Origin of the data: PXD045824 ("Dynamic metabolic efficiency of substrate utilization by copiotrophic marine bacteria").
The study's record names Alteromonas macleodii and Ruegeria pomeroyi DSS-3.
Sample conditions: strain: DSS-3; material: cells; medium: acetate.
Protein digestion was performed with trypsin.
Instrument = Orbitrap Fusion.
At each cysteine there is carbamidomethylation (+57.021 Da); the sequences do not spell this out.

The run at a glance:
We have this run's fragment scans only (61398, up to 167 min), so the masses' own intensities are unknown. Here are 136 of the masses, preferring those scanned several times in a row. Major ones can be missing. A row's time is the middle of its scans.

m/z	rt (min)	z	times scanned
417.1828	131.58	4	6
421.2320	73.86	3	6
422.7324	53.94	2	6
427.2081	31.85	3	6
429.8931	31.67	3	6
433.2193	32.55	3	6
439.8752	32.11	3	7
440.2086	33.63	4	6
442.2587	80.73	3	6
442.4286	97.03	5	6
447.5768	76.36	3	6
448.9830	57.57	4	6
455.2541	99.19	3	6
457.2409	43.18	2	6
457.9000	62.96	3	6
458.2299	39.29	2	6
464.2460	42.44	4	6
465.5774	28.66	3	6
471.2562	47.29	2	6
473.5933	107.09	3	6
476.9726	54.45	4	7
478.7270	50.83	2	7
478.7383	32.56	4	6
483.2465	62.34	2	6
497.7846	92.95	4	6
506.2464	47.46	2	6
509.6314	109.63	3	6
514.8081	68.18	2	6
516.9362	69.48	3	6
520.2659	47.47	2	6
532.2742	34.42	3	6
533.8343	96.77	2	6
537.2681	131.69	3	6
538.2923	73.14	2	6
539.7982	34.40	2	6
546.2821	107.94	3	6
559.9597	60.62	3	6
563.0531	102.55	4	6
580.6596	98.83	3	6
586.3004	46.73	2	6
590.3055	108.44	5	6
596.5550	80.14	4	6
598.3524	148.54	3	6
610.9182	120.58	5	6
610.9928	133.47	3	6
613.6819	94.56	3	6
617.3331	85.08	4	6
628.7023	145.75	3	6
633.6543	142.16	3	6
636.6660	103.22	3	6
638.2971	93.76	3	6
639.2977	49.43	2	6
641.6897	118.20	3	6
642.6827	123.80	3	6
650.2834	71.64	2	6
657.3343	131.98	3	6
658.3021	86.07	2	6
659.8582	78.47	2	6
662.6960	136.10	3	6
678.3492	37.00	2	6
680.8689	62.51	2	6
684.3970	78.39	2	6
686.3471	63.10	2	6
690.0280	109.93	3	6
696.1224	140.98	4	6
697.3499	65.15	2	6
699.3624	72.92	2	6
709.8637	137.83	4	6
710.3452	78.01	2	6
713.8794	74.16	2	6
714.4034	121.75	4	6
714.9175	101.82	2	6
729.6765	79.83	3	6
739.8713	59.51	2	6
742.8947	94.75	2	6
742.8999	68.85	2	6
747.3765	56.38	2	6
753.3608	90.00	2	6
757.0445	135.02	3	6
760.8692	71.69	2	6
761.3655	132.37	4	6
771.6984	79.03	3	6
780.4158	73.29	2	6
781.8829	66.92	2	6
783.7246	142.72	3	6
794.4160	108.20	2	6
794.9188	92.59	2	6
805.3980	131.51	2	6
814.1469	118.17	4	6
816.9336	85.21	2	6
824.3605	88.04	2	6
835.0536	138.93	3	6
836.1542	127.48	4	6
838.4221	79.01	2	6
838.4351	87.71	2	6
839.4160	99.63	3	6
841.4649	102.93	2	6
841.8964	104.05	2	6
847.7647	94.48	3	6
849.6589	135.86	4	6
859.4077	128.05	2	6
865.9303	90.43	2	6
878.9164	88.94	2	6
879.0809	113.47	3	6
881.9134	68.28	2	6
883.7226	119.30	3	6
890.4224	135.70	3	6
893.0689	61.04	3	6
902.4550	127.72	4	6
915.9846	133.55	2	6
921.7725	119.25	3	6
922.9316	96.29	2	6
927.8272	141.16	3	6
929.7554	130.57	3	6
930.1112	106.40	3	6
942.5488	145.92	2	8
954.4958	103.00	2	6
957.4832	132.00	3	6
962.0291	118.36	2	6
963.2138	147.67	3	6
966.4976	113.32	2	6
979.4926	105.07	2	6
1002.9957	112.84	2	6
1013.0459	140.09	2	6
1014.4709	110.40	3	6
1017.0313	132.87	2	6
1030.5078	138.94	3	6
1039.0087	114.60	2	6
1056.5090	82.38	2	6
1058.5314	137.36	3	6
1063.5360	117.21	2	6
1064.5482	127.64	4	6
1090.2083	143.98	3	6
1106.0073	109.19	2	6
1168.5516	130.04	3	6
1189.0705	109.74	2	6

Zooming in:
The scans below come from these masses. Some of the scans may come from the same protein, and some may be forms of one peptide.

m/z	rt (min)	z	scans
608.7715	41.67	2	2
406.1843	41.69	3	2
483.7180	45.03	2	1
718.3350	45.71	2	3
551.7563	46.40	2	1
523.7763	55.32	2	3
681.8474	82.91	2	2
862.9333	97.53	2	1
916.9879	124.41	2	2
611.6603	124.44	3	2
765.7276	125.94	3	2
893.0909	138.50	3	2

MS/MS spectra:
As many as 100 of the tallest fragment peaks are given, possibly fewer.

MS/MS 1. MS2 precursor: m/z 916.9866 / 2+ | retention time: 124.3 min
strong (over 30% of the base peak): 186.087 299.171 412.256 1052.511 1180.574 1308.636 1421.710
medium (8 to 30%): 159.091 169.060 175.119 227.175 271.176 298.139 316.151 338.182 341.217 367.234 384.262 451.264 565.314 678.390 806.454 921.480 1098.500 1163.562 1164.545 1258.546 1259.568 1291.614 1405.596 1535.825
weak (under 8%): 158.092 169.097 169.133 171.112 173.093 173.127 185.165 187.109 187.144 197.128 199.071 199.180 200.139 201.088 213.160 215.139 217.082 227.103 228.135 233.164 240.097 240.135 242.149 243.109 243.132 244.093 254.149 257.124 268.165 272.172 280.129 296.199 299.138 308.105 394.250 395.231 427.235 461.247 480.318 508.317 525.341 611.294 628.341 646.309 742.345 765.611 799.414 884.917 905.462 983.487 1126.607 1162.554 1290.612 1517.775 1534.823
First choice: ANLLLQQMDQLNLYR
Chance of being right: 99%
Competing matches: nothing close
Labelled peaks:
  158.092 a2
  169.060 b2-NH3
  175.119 y1
  186.087 b2
  199.180 int. LL-CO
  200.139 int. NL-CO
  227.175 int. LL
  228.135 int. NL
  242.149 int. LQ
  244.093 int. DQ
  257.124 int. QQ
  271.176 a3
  299.171 b3
  338.182 y2
  341.217 int. NLL
  384.262 a4
  394.250 b4-H2O
  395.231 b4-NH3
  412.256 b4
  451.264 y3
  461.247 y7++
  508.317 b5-NH3
  525.341 b5
  565.314 y4
  646.309 y10-NH3++
  678.390 y5
  806.454 y6
  921.480 y7
  1052.511 y8
  1162.554 y9-H2O
  1163.562 y9-NH3
  1180.574 y9
  1290.612 y10-H2O
  1291.614 y10-NH3
  1308.636 y10
  1421.710 y11
  1517.775 y12-NH3
  1534.823 y12
  1535.825 y12 iso1
Probably co-isolated: ESVIFCDQIMTMGFR [z=2] - b2 217.082, b3 316.151, y5 611.294, y9 1098.500, y11 1405.596

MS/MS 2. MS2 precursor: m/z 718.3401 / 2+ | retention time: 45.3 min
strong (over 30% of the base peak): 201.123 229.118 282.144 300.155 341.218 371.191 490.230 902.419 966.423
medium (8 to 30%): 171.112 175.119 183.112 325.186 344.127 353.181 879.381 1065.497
First choice: EVAAVSGADEM(ox)AAAK
Chance of being right: 90%
Competing matches: nothing close
Labelled peaks:
  171.112 int. VA
  201.123 a2
  229.118 b2
  282.144 b3-H2O
  300.155 b3
  341.218 int. VAAV
  353.181 b4-H2O
  371.191 b4
  490.230 y5-NH3
  879.381 y9
  902.419 y10-CH4SO
  966.423 y10
  1065.497 y11

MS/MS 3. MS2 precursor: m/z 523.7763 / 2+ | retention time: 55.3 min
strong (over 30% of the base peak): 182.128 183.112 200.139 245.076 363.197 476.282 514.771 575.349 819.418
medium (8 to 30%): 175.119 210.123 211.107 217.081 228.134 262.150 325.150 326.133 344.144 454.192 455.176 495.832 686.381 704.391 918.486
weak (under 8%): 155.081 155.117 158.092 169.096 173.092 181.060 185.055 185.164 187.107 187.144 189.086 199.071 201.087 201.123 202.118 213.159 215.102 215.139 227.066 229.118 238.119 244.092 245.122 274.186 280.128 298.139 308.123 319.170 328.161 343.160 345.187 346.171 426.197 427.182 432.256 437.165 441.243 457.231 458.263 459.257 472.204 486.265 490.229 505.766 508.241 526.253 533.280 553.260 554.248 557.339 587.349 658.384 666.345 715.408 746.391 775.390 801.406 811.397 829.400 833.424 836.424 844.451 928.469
First choice: QVDEVLTSR
Chance of being right: 99%
Competing matches: nothing close
Labelled peaks:
  158.092 y1-NH3
  175.119 y1
  185.164 int. VL-CO
  187.107 int. VD-CO
  187.144 int. LT-CO
  189.086 int. TS
  200.139 a2
  201.123 int. EV-CO
  210.123 b2-H2O
  211.107 b2-NH3
  213.159 int. VL
  215.102 int. VD
  215.139 int. LT
  217.081 int. DE-CO
  227.066 int. DE-H2O
  228.134 b2
  229.118 int. EV
  245.076 int. DE
  245.122 y2-NH3
  262.150 y2
  325.150 b3-H2O
  326.133 b3-NH3
  343.160 b3
  344.144 int. VDE
  345.187 y3-H2O
  346.171 y3-NH3
  363.197 y3
  454.192 b4-H2O
  455.176 b4-NH3
  457.231 int. DEVL
  459.257 y4-NH3
  472.204 b4
  476.282 y4
  514.771 precursor-H2O++
  553.260 b5-H2O
  554.248 b5-NH3
  557.339 y5-H2O
  575.349 y5
  666.345 b6-H2O
  686.381 y6-H2O
  704.391 y6
  801.406 y7-H2O
  819.418 y7
  918.486 y8

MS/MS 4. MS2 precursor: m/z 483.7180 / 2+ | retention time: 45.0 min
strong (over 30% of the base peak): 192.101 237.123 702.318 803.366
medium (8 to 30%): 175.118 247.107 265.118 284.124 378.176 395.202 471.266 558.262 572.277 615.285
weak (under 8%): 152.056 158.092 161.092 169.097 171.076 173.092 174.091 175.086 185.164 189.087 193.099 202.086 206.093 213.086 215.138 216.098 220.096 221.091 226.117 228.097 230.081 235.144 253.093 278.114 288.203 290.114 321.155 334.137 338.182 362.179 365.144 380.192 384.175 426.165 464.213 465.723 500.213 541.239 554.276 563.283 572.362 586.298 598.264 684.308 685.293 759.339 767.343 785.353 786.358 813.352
First choice: YTSGYGYR
Chance of being right: 99%
Competing matches: nothing close
Labelled peaks:
  158.092 y1-NH3
  161.092 int. TS-CO
  171.076 int. TS-H2O
  175.118 y1
  189.087 int. TS
  193.099 int. GY-CO
  221.091 int. GY
  237.123 a2
  247.107 b2-H2O
  265.118 b2
  278.114 int. GYG
  321.155 y2-NH3
  334.137 b3-H2O
  338.182 y2
  365.144 int. SGYG
  378.176 y3-NH3
  395.202 y3
  541.239 y4-NH3
  558.262 y4
  598.264 y5-NH3
  615.285 y5
  684.308 y6-H2O
  685.293 y6-NH3
  702.318 y6
  785.353 y7-H2O
  803.366 y7

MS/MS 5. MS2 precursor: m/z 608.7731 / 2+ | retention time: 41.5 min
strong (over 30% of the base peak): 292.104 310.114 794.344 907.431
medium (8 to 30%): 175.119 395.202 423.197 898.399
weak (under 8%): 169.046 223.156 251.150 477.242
First choice: GDHIADMGSTGR
Chance of being right: 90%
Competing matches: nothing close
Labelled peaks:
  175.119 y1
  223.156 int. HI-CO
  251.150 int. HI
  292.104 b3-H2O
  310.114 b3
  395.202 a4
  423.197 b4
  477.242 y5
  794.344 y8
  907.431 y9

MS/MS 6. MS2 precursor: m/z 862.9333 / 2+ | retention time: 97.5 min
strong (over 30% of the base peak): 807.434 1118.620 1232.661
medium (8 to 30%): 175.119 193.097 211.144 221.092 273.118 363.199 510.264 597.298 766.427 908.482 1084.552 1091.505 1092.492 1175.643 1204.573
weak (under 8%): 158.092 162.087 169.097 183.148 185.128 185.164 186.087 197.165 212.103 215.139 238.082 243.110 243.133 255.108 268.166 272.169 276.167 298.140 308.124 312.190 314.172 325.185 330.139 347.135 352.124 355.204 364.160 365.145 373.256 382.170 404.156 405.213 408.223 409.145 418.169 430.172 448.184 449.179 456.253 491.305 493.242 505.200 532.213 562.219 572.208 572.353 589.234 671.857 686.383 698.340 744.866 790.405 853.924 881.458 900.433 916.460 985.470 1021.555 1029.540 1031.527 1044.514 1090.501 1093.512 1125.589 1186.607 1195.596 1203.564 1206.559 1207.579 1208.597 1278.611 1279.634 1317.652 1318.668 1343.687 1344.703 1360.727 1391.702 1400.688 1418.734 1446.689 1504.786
First choice: GYSGQGGPLTPLSFSTR
Chance of being right: 99%
Competing matches: nothing close
Labelled peaks:
  158.092 y1-NH3
  175.119 y1
  183.148 int. PL-CO
  186.087 int. GQ
  193.097 a2
  211.144 int. PL
  212.103 int. GGP
  215.139 int. LT
  221.092 b2
  243.110 int. GQG
  255.108 int. SGQ-H2O
  268.166 int. GPL
  273.118 int. SGQ
  276.167 y2
  308.124 b3
  312.190 int. PLT
  325.185 int. GGPL
  330.139 int. SGQG
  347.135 b4-H2O
  363.199 y3
  365.145 b4
  493.242 y4-NH3
  510.264 y4
  532.213 b6-H2O
  589.234 b7-H2O
  597.298 y5
  671.857 y13-H2O++
  790.405 y7-NH3
  807.434 y7
  853.924 precursor-H2O++
  908.482 y8
  1118.620 y10
  1175.643 y11
  1232.661 y12
  1343.687 y13-NH3
  1360.727 y13
  1504.786 y15
Probably co-isolated: LEAYHAQTAPLIAYYDGHGVLQR [z=3] - b2 243.133, b3 314.172, y5 572.353, y7 766.427, y8 881.458, b9 985.470, y9 1044.514, y10 1207.579, y12 1391.702

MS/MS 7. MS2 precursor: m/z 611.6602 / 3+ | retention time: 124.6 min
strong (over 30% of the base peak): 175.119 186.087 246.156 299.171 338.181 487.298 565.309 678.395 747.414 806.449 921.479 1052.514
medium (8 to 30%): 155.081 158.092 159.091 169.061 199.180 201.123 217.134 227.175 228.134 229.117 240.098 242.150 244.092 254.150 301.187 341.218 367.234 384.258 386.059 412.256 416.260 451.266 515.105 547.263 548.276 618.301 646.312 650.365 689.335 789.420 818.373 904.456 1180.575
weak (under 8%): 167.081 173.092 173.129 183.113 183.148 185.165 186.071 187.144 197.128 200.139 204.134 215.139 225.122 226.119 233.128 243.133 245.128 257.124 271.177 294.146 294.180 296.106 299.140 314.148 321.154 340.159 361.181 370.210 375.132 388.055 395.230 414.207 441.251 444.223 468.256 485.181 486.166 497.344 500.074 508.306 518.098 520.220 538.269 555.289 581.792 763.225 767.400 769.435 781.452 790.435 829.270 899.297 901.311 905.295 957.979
The same neutral mass as scan 1, in a different charge state and at about the same time. The peaks in common include scan 1's y2, y3, y4, y5, y6, y7, y8 and y9.
First choice: ANLLLQQMDQLNLYR
Chance of being right: 99%
Competing matches: nothing close
Labelled peaks:
  158.092 a2
  169.061 b2-NH3
  175.119 y1
  186.087 b2
  199.180 int. LL-CO
  200.139 int. NL-CO
  227.175 int. LL
  228.134 int. NL
  242.150 int. LQ
  244.092 int. DQ
  257.124 int. QQ
  271.177 a3
  299.171 b3
  321.154 y2-NH3
  338.181 y2
  341.218 int. NLL
  370.210 int. LQQ
  375.132 int. QMD
  384.258 a4
  395.230 b4-NH3
  412.256 b4
  451.266 y3
  508.306 b5-NH3
  548.276 y4-NH3
  565.309 y4
  581.792 y9-H2O++
  646.312 y10-NH3++
  678.395 y5
  781.452 b7
  789.420 y6-NH3
  806.449 y6
  904.456 y7-NH3
  921.479 y7
  1052.514 y8
  1180.575 y9

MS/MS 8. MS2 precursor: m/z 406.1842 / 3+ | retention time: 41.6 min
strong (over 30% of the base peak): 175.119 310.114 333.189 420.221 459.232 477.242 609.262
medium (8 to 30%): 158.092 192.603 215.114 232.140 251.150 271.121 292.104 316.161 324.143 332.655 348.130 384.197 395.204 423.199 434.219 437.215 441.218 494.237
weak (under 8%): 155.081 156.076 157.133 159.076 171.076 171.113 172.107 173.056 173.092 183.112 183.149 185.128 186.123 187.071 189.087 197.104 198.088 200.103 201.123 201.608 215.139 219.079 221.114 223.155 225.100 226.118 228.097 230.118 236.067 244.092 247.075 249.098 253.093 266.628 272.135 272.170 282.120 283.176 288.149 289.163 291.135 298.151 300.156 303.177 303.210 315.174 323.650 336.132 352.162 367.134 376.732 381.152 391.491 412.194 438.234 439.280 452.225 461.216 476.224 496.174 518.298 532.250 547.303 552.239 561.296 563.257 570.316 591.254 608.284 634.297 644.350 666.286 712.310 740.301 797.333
The same neutral mass as scan 5, at another charge and at about the same time. The peaks in common include that scan's b3, b4, y1 and y5.
First choice: GDHIADMGSTGR
Chance of being right: 99%
Competing matches: nothing close
Labelled peaks:
  157.133 int. IA-CO
  158.092 y1-NH3
  159.076 int. TG
  171.076 int. ST-H2O
  173.056 b2
  175.119 y1
  185.128 int. IA
  187.071 int. AD
  189.087 int. ST
  201.608 y4-H2O++
  215.114 y2-NH3
  219.079 int. DM-CO
  223.155 int. HI-CO
  225.100 int. DH-CO
  230.118 y5-H2O++
  232.140 y2
  247.075 int. DM
  251.150 int. HI
  253.093 int. DH
  282.120 a3
  292.104 b3-H2O
  300.156 int. IAD
  310.114 b3
  315.174 y3-H2O
  316.161 y3-NH3
  333.189 y3
  395.204 a4
  420.221 y4
  423.199 b4
  437.215 int. DHIA
  459.232 y5-H2O
  476.224 b5-H2O
  477.242 y5
  494.237 b5
  591.254 b6-H2O
  608.284 y6
  609.262 b6
  712.310 a7
  740.301 b7
  797.333 b8

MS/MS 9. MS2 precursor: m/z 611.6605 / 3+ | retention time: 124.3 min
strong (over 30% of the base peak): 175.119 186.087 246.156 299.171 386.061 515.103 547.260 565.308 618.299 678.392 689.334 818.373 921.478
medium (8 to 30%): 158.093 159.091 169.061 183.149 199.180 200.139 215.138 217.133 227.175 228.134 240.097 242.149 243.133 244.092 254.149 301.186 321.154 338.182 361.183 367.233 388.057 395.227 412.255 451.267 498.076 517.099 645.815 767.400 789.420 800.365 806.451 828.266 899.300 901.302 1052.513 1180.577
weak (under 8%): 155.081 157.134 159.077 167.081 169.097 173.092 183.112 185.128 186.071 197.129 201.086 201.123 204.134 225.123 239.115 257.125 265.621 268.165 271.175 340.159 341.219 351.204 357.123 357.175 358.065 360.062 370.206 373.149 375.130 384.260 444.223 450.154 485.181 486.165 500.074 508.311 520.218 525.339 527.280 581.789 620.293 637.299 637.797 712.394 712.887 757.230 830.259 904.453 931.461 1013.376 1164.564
The same precursor as scan 7 and at about the same time. The peaks in common include that scan's y2, y3, y4, y5, y6, y7, y8 and y9.
First choice: ANLLLQQMDQLNLYR
Chance of being right: 99%
Competing matches: nothing close
Labelled peaks:
  158.093 a2
  169.061 b2-NH3
  175.119 y1
  186.087 b2
  271.175 a3
  299.171 b3
  321.154 y2-NH3
  338.182 y2
  341.219 int. NLL
  357.175 int. DQL
  370.206 int. LQQ
  375.130 int. QMD
  384.260 a4
  395.227 b4-NH3
  412.255 b4
  451.267 y3
  508.311 b5-NH3
  525.339 b5
  565.308 y4
  581.789 y9-H2O++
  645.815 y10-H2O++
  678.392 y5
  789.420 y6-NH3
  806.451 y6
  904.453 y7-NH3
  921.478 y7
  1052.513 y8
  1180.577 y9

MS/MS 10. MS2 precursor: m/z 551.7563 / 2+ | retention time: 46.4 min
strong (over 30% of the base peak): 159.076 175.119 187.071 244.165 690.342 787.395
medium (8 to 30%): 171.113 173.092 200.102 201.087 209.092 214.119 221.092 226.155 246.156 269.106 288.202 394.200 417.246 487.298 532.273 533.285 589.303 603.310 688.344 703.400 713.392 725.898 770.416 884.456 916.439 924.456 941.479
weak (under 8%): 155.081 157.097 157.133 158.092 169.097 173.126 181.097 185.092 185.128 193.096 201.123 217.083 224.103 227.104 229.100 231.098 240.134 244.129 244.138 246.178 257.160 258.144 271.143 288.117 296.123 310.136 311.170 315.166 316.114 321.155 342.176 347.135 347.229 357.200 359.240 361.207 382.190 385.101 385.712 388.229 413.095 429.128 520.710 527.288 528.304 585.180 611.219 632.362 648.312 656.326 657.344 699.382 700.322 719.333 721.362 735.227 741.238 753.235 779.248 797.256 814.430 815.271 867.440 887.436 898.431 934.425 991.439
First choice: GEEPSADEIR
Chance of being right: 65%
Competing matches: GEEPSADELR [35%]
The sequence fits with Ile and with Leu.
Labelled peaks (first sequence):
  158.092 y1-NH3
  159.076 a2
  175.119 y1
  187.071 b2
  288.117 a3
  288.202 y2
  316.114 b3
  394.200 y7++
  417.246 y3
  532.273 y4
  603.310 y5
  690.342 y6
  787.395 y7
  898.431 y8-H2O
  916.439 y8

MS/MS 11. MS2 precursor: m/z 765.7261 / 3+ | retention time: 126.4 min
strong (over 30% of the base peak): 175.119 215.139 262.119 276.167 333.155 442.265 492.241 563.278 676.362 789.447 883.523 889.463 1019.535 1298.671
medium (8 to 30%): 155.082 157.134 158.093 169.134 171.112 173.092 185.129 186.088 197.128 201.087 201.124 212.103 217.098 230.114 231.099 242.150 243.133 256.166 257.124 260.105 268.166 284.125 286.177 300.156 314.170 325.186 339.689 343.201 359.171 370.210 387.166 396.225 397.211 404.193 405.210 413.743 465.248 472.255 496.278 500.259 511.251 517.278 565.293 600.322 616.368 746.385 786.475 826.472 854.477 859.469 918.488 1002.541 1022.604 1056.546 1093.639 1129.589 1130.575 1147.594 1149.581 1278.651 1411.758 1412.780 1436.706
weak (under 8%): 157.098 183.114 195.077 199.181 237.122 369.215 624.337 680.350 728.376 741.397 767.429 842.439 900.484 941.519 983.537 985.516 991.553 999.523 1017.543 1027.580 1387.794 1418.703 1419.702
First choice: FNAALTQISAMQTELLASETR
Chance of being right: 99%
Competing matches: nothing close
Labelled peaks:
  157.134 int. AL-CO
  158.093 y1-NH3
  175.119 y1
  183.114 int. IS-H2O
  185.129 int. AL
  186.088 int. NA
  197.128 int. LT-H2O
  201.124 int. IS
  212.103 int. TQ-H2O
  215.139 int. LT
  230.114 int. TQ
  231.099 int. TE
  242.150 int. QI
  256.166 int. AAL
  257.124 int. NAA
  260.105 int. MQ
  262.119 b2
  268.166 int. ALT-H2O
  276.167 y2
  286.177 int. ALT
  333.155 b3
  370.210 int. NAAL
  387.166 b4-NH3
  404.193 b4
  405.210 y3
  492.241 y4
  517.278 b5
  563.278 y5
  565.293 y10-H2O++
  676.362 y6
  728.376 b7-H2O
  746.385 b7
  789.447 y7
  842.439 b8-NH3
  859.469 b8
  900.484 y8-H2O
  918.488 y8
  999.523 b10-H2O
  1017.543 b10
  1019.535 y9
  1129.589 y10-H2O
  1130.575 b11-H2O
  1147.594 y10
  1418.703 y13-H2O
  1419.702 y13-H2O iso1
  1436.706 y13
Probably co-isolated: LEAMIRPATLSDLPGLGADILK [z=3] - b2 243.133, b3 314.170, y6 616.368, y8 786.475, y9 883.523, b9 983.537, b12 1298.671, b13 1411.758

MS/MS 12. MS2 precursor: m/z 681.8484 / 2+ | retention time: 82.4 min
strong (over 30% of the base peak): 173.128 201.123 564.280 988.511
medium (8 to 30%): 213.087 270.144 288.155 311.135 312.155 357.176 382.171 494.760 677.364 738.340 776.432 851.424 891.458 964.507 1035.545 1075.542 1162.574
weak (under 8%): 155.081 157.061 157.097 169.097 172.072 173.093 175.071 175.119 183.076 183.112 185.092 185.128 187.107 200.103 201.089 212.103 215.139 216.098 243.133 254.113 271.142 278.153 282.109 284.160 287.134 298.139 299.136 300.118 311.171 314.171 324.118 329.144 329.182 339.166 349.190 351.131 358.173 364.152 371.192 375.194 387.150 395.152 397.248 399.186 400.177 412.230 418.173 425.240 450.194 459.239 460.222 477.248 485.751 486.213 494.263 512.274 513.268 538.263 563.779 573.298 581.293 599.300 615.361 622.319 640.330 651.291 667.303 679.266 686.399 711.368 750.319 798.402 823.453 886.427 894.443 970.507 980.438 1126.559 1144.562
First choice: SLSSPDVISQAMK
Chance of being right: 99%
Competing matches: nothing close
Labelled peaks:
  157.061 int. SS-H2O
  157.097 int. SP-CO
  173.128 a2
  175.071 int. SS
  183.112 b2-H2O
  185.092 int. SP
  200.103 int. QA
  201.123 b2
  213.087 int. PD
  216.098 int. SQ
  270.144 b3-H2O
  278.153 y2
  282.109 int. SPD-H2O
  287.134 int. SQA
  288.155 b3
  300.118 int. SPD
  311.171 int. ISQ-H2O
  312.155 int. PDV
  329.182 int. ISQ
  349.190 y3
  357.176 b4-H2O
  387.150 int. SSPD
  399.186 int. SPDV
  418.173 int. SQAM
  425.240 int. PDVI
  459.239 y4-H2O
  460.222 y4-NH3
  477.248 y4
  485.751 y9-H2O++
  494.760 y9++
  512.274 int. PDVIS
  564.280 y5
  640.330 int. PDVISQ
  677.364 y6
  776.432 y7
  891.458 y8
  970.507 y9-H2O
  988.511 y9
  1075.542 y10
  1144.562 y11-H2O
  1162.574 y11
Probably co-isolated: EAQALIAEYAER [z=2] - y1 175.119, b2 201.089, b3 329.144, b5 513.268, y4 538.263, y5 667.303, y6 738.340, y7 851.424, y8 964.507, y9 1035.545

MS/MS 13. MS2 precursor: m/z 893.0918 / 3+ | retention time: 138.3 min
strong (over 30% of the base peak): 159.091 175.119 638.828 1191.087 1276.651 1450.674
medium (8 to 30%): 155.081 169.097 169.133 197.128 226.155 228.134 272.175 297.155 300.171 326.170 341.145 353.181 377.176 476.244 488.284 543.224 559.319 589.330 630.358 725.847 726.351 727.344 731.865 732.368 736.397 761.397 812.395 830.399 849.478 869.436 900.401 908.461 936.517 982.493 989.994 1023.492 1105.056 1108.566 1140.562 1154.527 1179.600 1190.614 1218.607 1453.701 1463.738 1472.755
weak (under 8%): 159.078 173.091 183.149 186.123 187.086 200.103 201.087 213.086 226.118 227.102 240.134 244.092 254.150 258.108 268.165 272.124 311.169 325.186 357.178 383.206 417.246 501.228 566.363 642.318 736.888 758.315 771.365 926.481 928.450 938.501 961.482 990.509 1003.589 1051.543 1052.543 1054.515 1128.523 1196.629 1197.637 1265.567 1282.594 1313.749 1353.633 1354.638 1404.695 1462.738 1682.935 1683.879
First choice: GDSAAVQEVAAEVPAQMDFMAAALER
Chance of being right: 99%
Competing matches: nothing close
Labelled peaks:
  175.119 y1
  268.165 int. VPA
  272.124 int. AAE
  297.155 int. PAQ
  326.170 int. EVP
  357.178 int. VQE
  417.246 y3
  488.284 y4
  501.228 b6
  543.224 int. PAQMD
  559.319 y5
  630.358 y6
  725.847 y13++
  726.351 y13++ iso1
  761.397 y7
  908.461 y8
  928.450 b10
  1023.492 y9
  1128.523 b12
  1154.527 y10
  1265.567 y11-NH3
  1282.594 y11
  1353.633 y12
  1354.638 y12 iso1
  1450.674 y13

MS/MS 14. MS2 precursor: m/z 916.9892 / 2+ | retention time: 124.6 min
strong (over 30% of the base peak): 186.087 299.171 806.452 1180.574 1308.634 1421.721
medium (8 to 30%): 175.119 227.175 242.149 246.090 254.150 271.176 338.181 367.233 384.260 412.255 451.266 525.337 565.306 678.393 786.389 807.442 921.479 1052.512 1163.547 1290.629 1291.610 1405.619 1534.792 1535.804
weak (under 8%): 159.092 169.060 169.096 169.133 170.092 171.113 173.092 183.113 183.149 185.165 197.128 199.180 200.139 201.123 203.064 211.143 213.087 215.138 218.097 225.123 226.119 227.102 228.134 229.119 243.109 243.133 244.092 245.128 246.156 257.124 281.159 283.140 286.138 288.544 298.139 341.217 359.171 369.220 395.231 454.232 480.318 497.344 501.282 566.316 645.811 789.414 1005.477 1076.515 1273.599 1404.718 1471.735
The same neutral mass as scan 9, in a different charge state and at about the same time. Shared peaks include that scan's y2, y3, y4, y5, y6, y7, y8 and y9.
First choice: ANLLLQQMDQLNLYR
Chance of being right: 99%
Competing matches: nothing close
Labelled peaks:
  169.060 b2-NH3
  175.119 y1
  186.087 b2
  199.180 int. LL-CO
  200.139 int. NL-CO
  227.175 int. LL
  228.134 int. NL
  242.149 int. LQ
  244.092 int. DQ
  257.124 int. QQ
  271.176 a3
  281.159 b3-H2O
  299.171 b3
  338.181 y2
  341.217 int. NLL
  384.260 a4
  395.231 b4-NH3
  412.255 b4
  451.266 y3
  497.344 a5
  525.337 b5
  565.306 y4
  645.811 y10-H2O++
  678.393 y5
  806.452 y6
  921.479 y7
  1052.512 y8
  1163.547 y9-NH3
  1180.574 y9
  1290.629 y10-H2O
  1291.610 y10-NH3
  1308.634 y10
  1421.721 y11
  1534.792 y12
  1535.804 y12 iso1

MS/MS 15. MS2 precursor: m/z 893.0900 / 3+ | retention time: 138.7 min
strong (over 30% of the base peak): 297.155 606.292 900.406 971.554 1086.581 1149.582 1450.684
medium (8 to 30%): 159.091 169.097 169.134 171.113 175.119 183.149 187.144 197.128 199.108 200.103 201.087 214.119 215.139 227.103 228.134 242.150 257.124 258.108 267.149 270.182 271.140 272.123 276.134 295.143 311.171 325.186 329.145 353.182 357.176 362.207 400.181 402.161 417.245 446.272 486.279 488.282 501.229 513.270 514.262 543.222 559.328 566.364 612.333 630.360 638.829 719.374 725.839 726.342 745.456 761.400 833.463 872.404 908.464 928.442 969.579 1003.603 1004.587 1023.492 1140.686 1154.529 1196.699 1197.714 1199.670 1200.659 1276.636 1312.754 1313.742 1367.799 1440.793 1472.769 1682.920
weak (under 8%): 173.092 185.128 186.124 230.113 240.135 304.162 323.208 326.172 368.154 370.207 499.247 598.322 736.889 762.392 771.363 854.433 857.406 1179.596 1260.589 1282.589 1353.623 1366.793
Same precursor as scan 13 and at about the same time. Shared peaks include scan 13's y7, y8, y9, y10, y11, y12, y13 and y13++.
First choice: GDSAAVQEVAAEVPAQMDFMAAALER
Chance of being right: 99%
Competing matches: nothing close
Labelled peaks:
  175.119 y1
  304.162 y2
  402.161 b5
  417.245 y3
  488.282 y4
  501.229 b6
  630.360 y6
  725.839 y13++
  726.342 y13++ iso1
  761.400 y7
  857.406 b9
  908.464 y8
  928.442 b10
  1023.492 y9
  1154.529 y10
  1282.589 y11
  1353.623 y12
  1450.684 y13

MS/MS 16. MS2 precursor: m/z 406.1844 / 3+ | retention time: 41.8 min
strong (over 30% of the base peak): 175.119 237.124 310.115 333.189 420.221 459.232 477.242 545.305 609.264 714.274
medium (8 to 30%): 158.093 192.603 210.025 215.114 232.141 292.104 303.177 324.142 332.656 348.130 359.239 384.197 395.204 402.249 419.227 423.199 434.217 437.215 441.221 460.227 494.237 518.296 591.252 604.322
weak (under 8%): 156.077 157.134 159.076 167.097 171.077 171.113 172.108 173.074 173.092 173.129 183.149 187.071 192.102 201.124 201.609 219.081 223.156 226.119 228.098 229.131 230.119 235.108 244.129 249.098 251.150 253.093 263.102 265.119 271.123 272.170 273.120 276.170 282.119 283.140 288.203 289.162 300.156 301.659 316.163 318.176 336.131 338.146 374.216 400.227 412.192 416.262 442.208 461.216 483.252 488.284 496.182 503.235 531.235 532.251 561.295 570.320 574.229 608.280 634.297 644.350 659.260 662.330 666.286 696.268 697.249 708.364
Same neutral mass as scan 5, in a different charge state and at about the same time. The peaks in common include scan 5's b3, b4, y1 and y5.
First choice: GDHIADMGSTGR
Chance of being right: 99%
Competing matches: nothing close
Labelled peaks:
  158.093 y1-NH3
  159.076 int. TG
  167.097 y3++
  175.119 y1
  187.071 int. AD
  201.609 y4-H2O++
  215.114 y2-NH3
  223.156 int. HI-CO
  230.119 y5-H2O++
  232.141 y2
  251.150 int. HI
  253.093 int. DH
  282.119 a3
  292.104 b3-H2O
  300.156 int. IAD
  310.115 b3
  316.163 y3-NH3
  333.189 y3
  395.204 a4
  420.221 y4
  423.199 b4
  437.215 int. DHIA
  459.232 y5-H2O
  477.242 y5
  494.237 b5
  591.252 b6-H2O
  608.280 y6
  609.264 b6

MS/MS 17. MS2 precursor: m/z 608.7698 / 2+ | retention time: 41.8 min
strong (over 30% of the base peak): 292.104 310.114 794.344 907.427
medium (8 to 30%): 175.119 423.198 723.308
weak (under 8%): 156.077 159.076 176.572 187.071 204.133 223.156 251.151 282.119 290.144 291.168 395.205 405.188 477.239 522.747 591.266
The same neutral mass as scan 8, in a different charge state and at about the same time. The peaks in common include that scan's b3, b4, y1 and y5.
First choice: GDHIADMGSTGR
Chance of being right: 99%
Competing matches: nothing close
Labelled peaks:
  159.076 int. TG
  175.119 y1
  187.071 int. AD
  223.156 int. HI-CO
  251.151 int. HI
  282.119 a3
  292.104 b3-H2O
  310.114 b3
  395.205 a4
  405.188 b4-H2O
  423.198 b4
  477.239 y5
  522.747 y10++
  723.308 y7
  794.344 y8
  907.427 y9

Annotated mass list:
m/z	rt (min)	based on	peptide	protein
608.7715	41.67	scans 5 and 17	GDHIADMGSTGR	Peptidase, M23/M37 family (Q5LR99)
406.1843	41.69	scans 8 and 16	GDHIADMGSTGR	Peptidase, M23/M37 family (Q5LR99)
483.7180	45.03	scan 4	YTSGYGYR	Peptidase, M23/M37 family (Q5LR99)
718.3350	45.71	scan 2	EVAAVSGADEM(ox)AAAK	Transcriptional regulator, CarD family (Q5LTJ4)
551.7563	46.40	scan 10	GEEPSADEIR (I or L uncertain)	Peptidase, M23/M37 family (Q5LR99)
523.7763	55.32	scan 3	QVDEVLTSR	Transcriptional regulator, CarD family (Q5LTJ4)
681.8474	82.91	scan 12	SLSSPDVISQAMK	Transcriptional regulator, CarD family (Q5LTJ4)
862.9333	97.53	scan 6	GYSGQGGPLTPLSFSTR	Peptidase, M23/M37 family (Q5LR99)
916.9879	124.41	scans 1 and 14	ANLLLQQMDQLNLYR	Peptidase, M23/M37 family (Q5LR99)
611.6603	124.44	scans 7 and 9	ANLLLQQMDQLNLYR	Peptidase, M23/M37 family (Q5LR99)
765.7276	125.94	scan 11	FNAALTQISAMQTELLASETR	Peptidase, M23/M37 family (Q5LR99)
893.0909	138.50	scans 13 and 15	GDSAAVQEVAAEVPAQMDFMAAALER	Peptidase, M23/M37 family (Q5LR99)

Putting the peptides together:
- Scans 1, 4, 5, 6, 7, 8, 9, 10, 11, 13, 14, 15, 16 and 17: 7 peptides of Peptidase, M23/M37 family (SPO2230, Q5LR99). These scans cover residues 162-182, 219-244, 316-357, 375-382 and 456-467 of its 497 residues.
- Scans 2, 3 and 12: 3 peptides of Transcriptional regulator, CarD family (SPO1420, Q5LTJ4). These scans cover residues 66-78 and 144-167 of its 169 residues.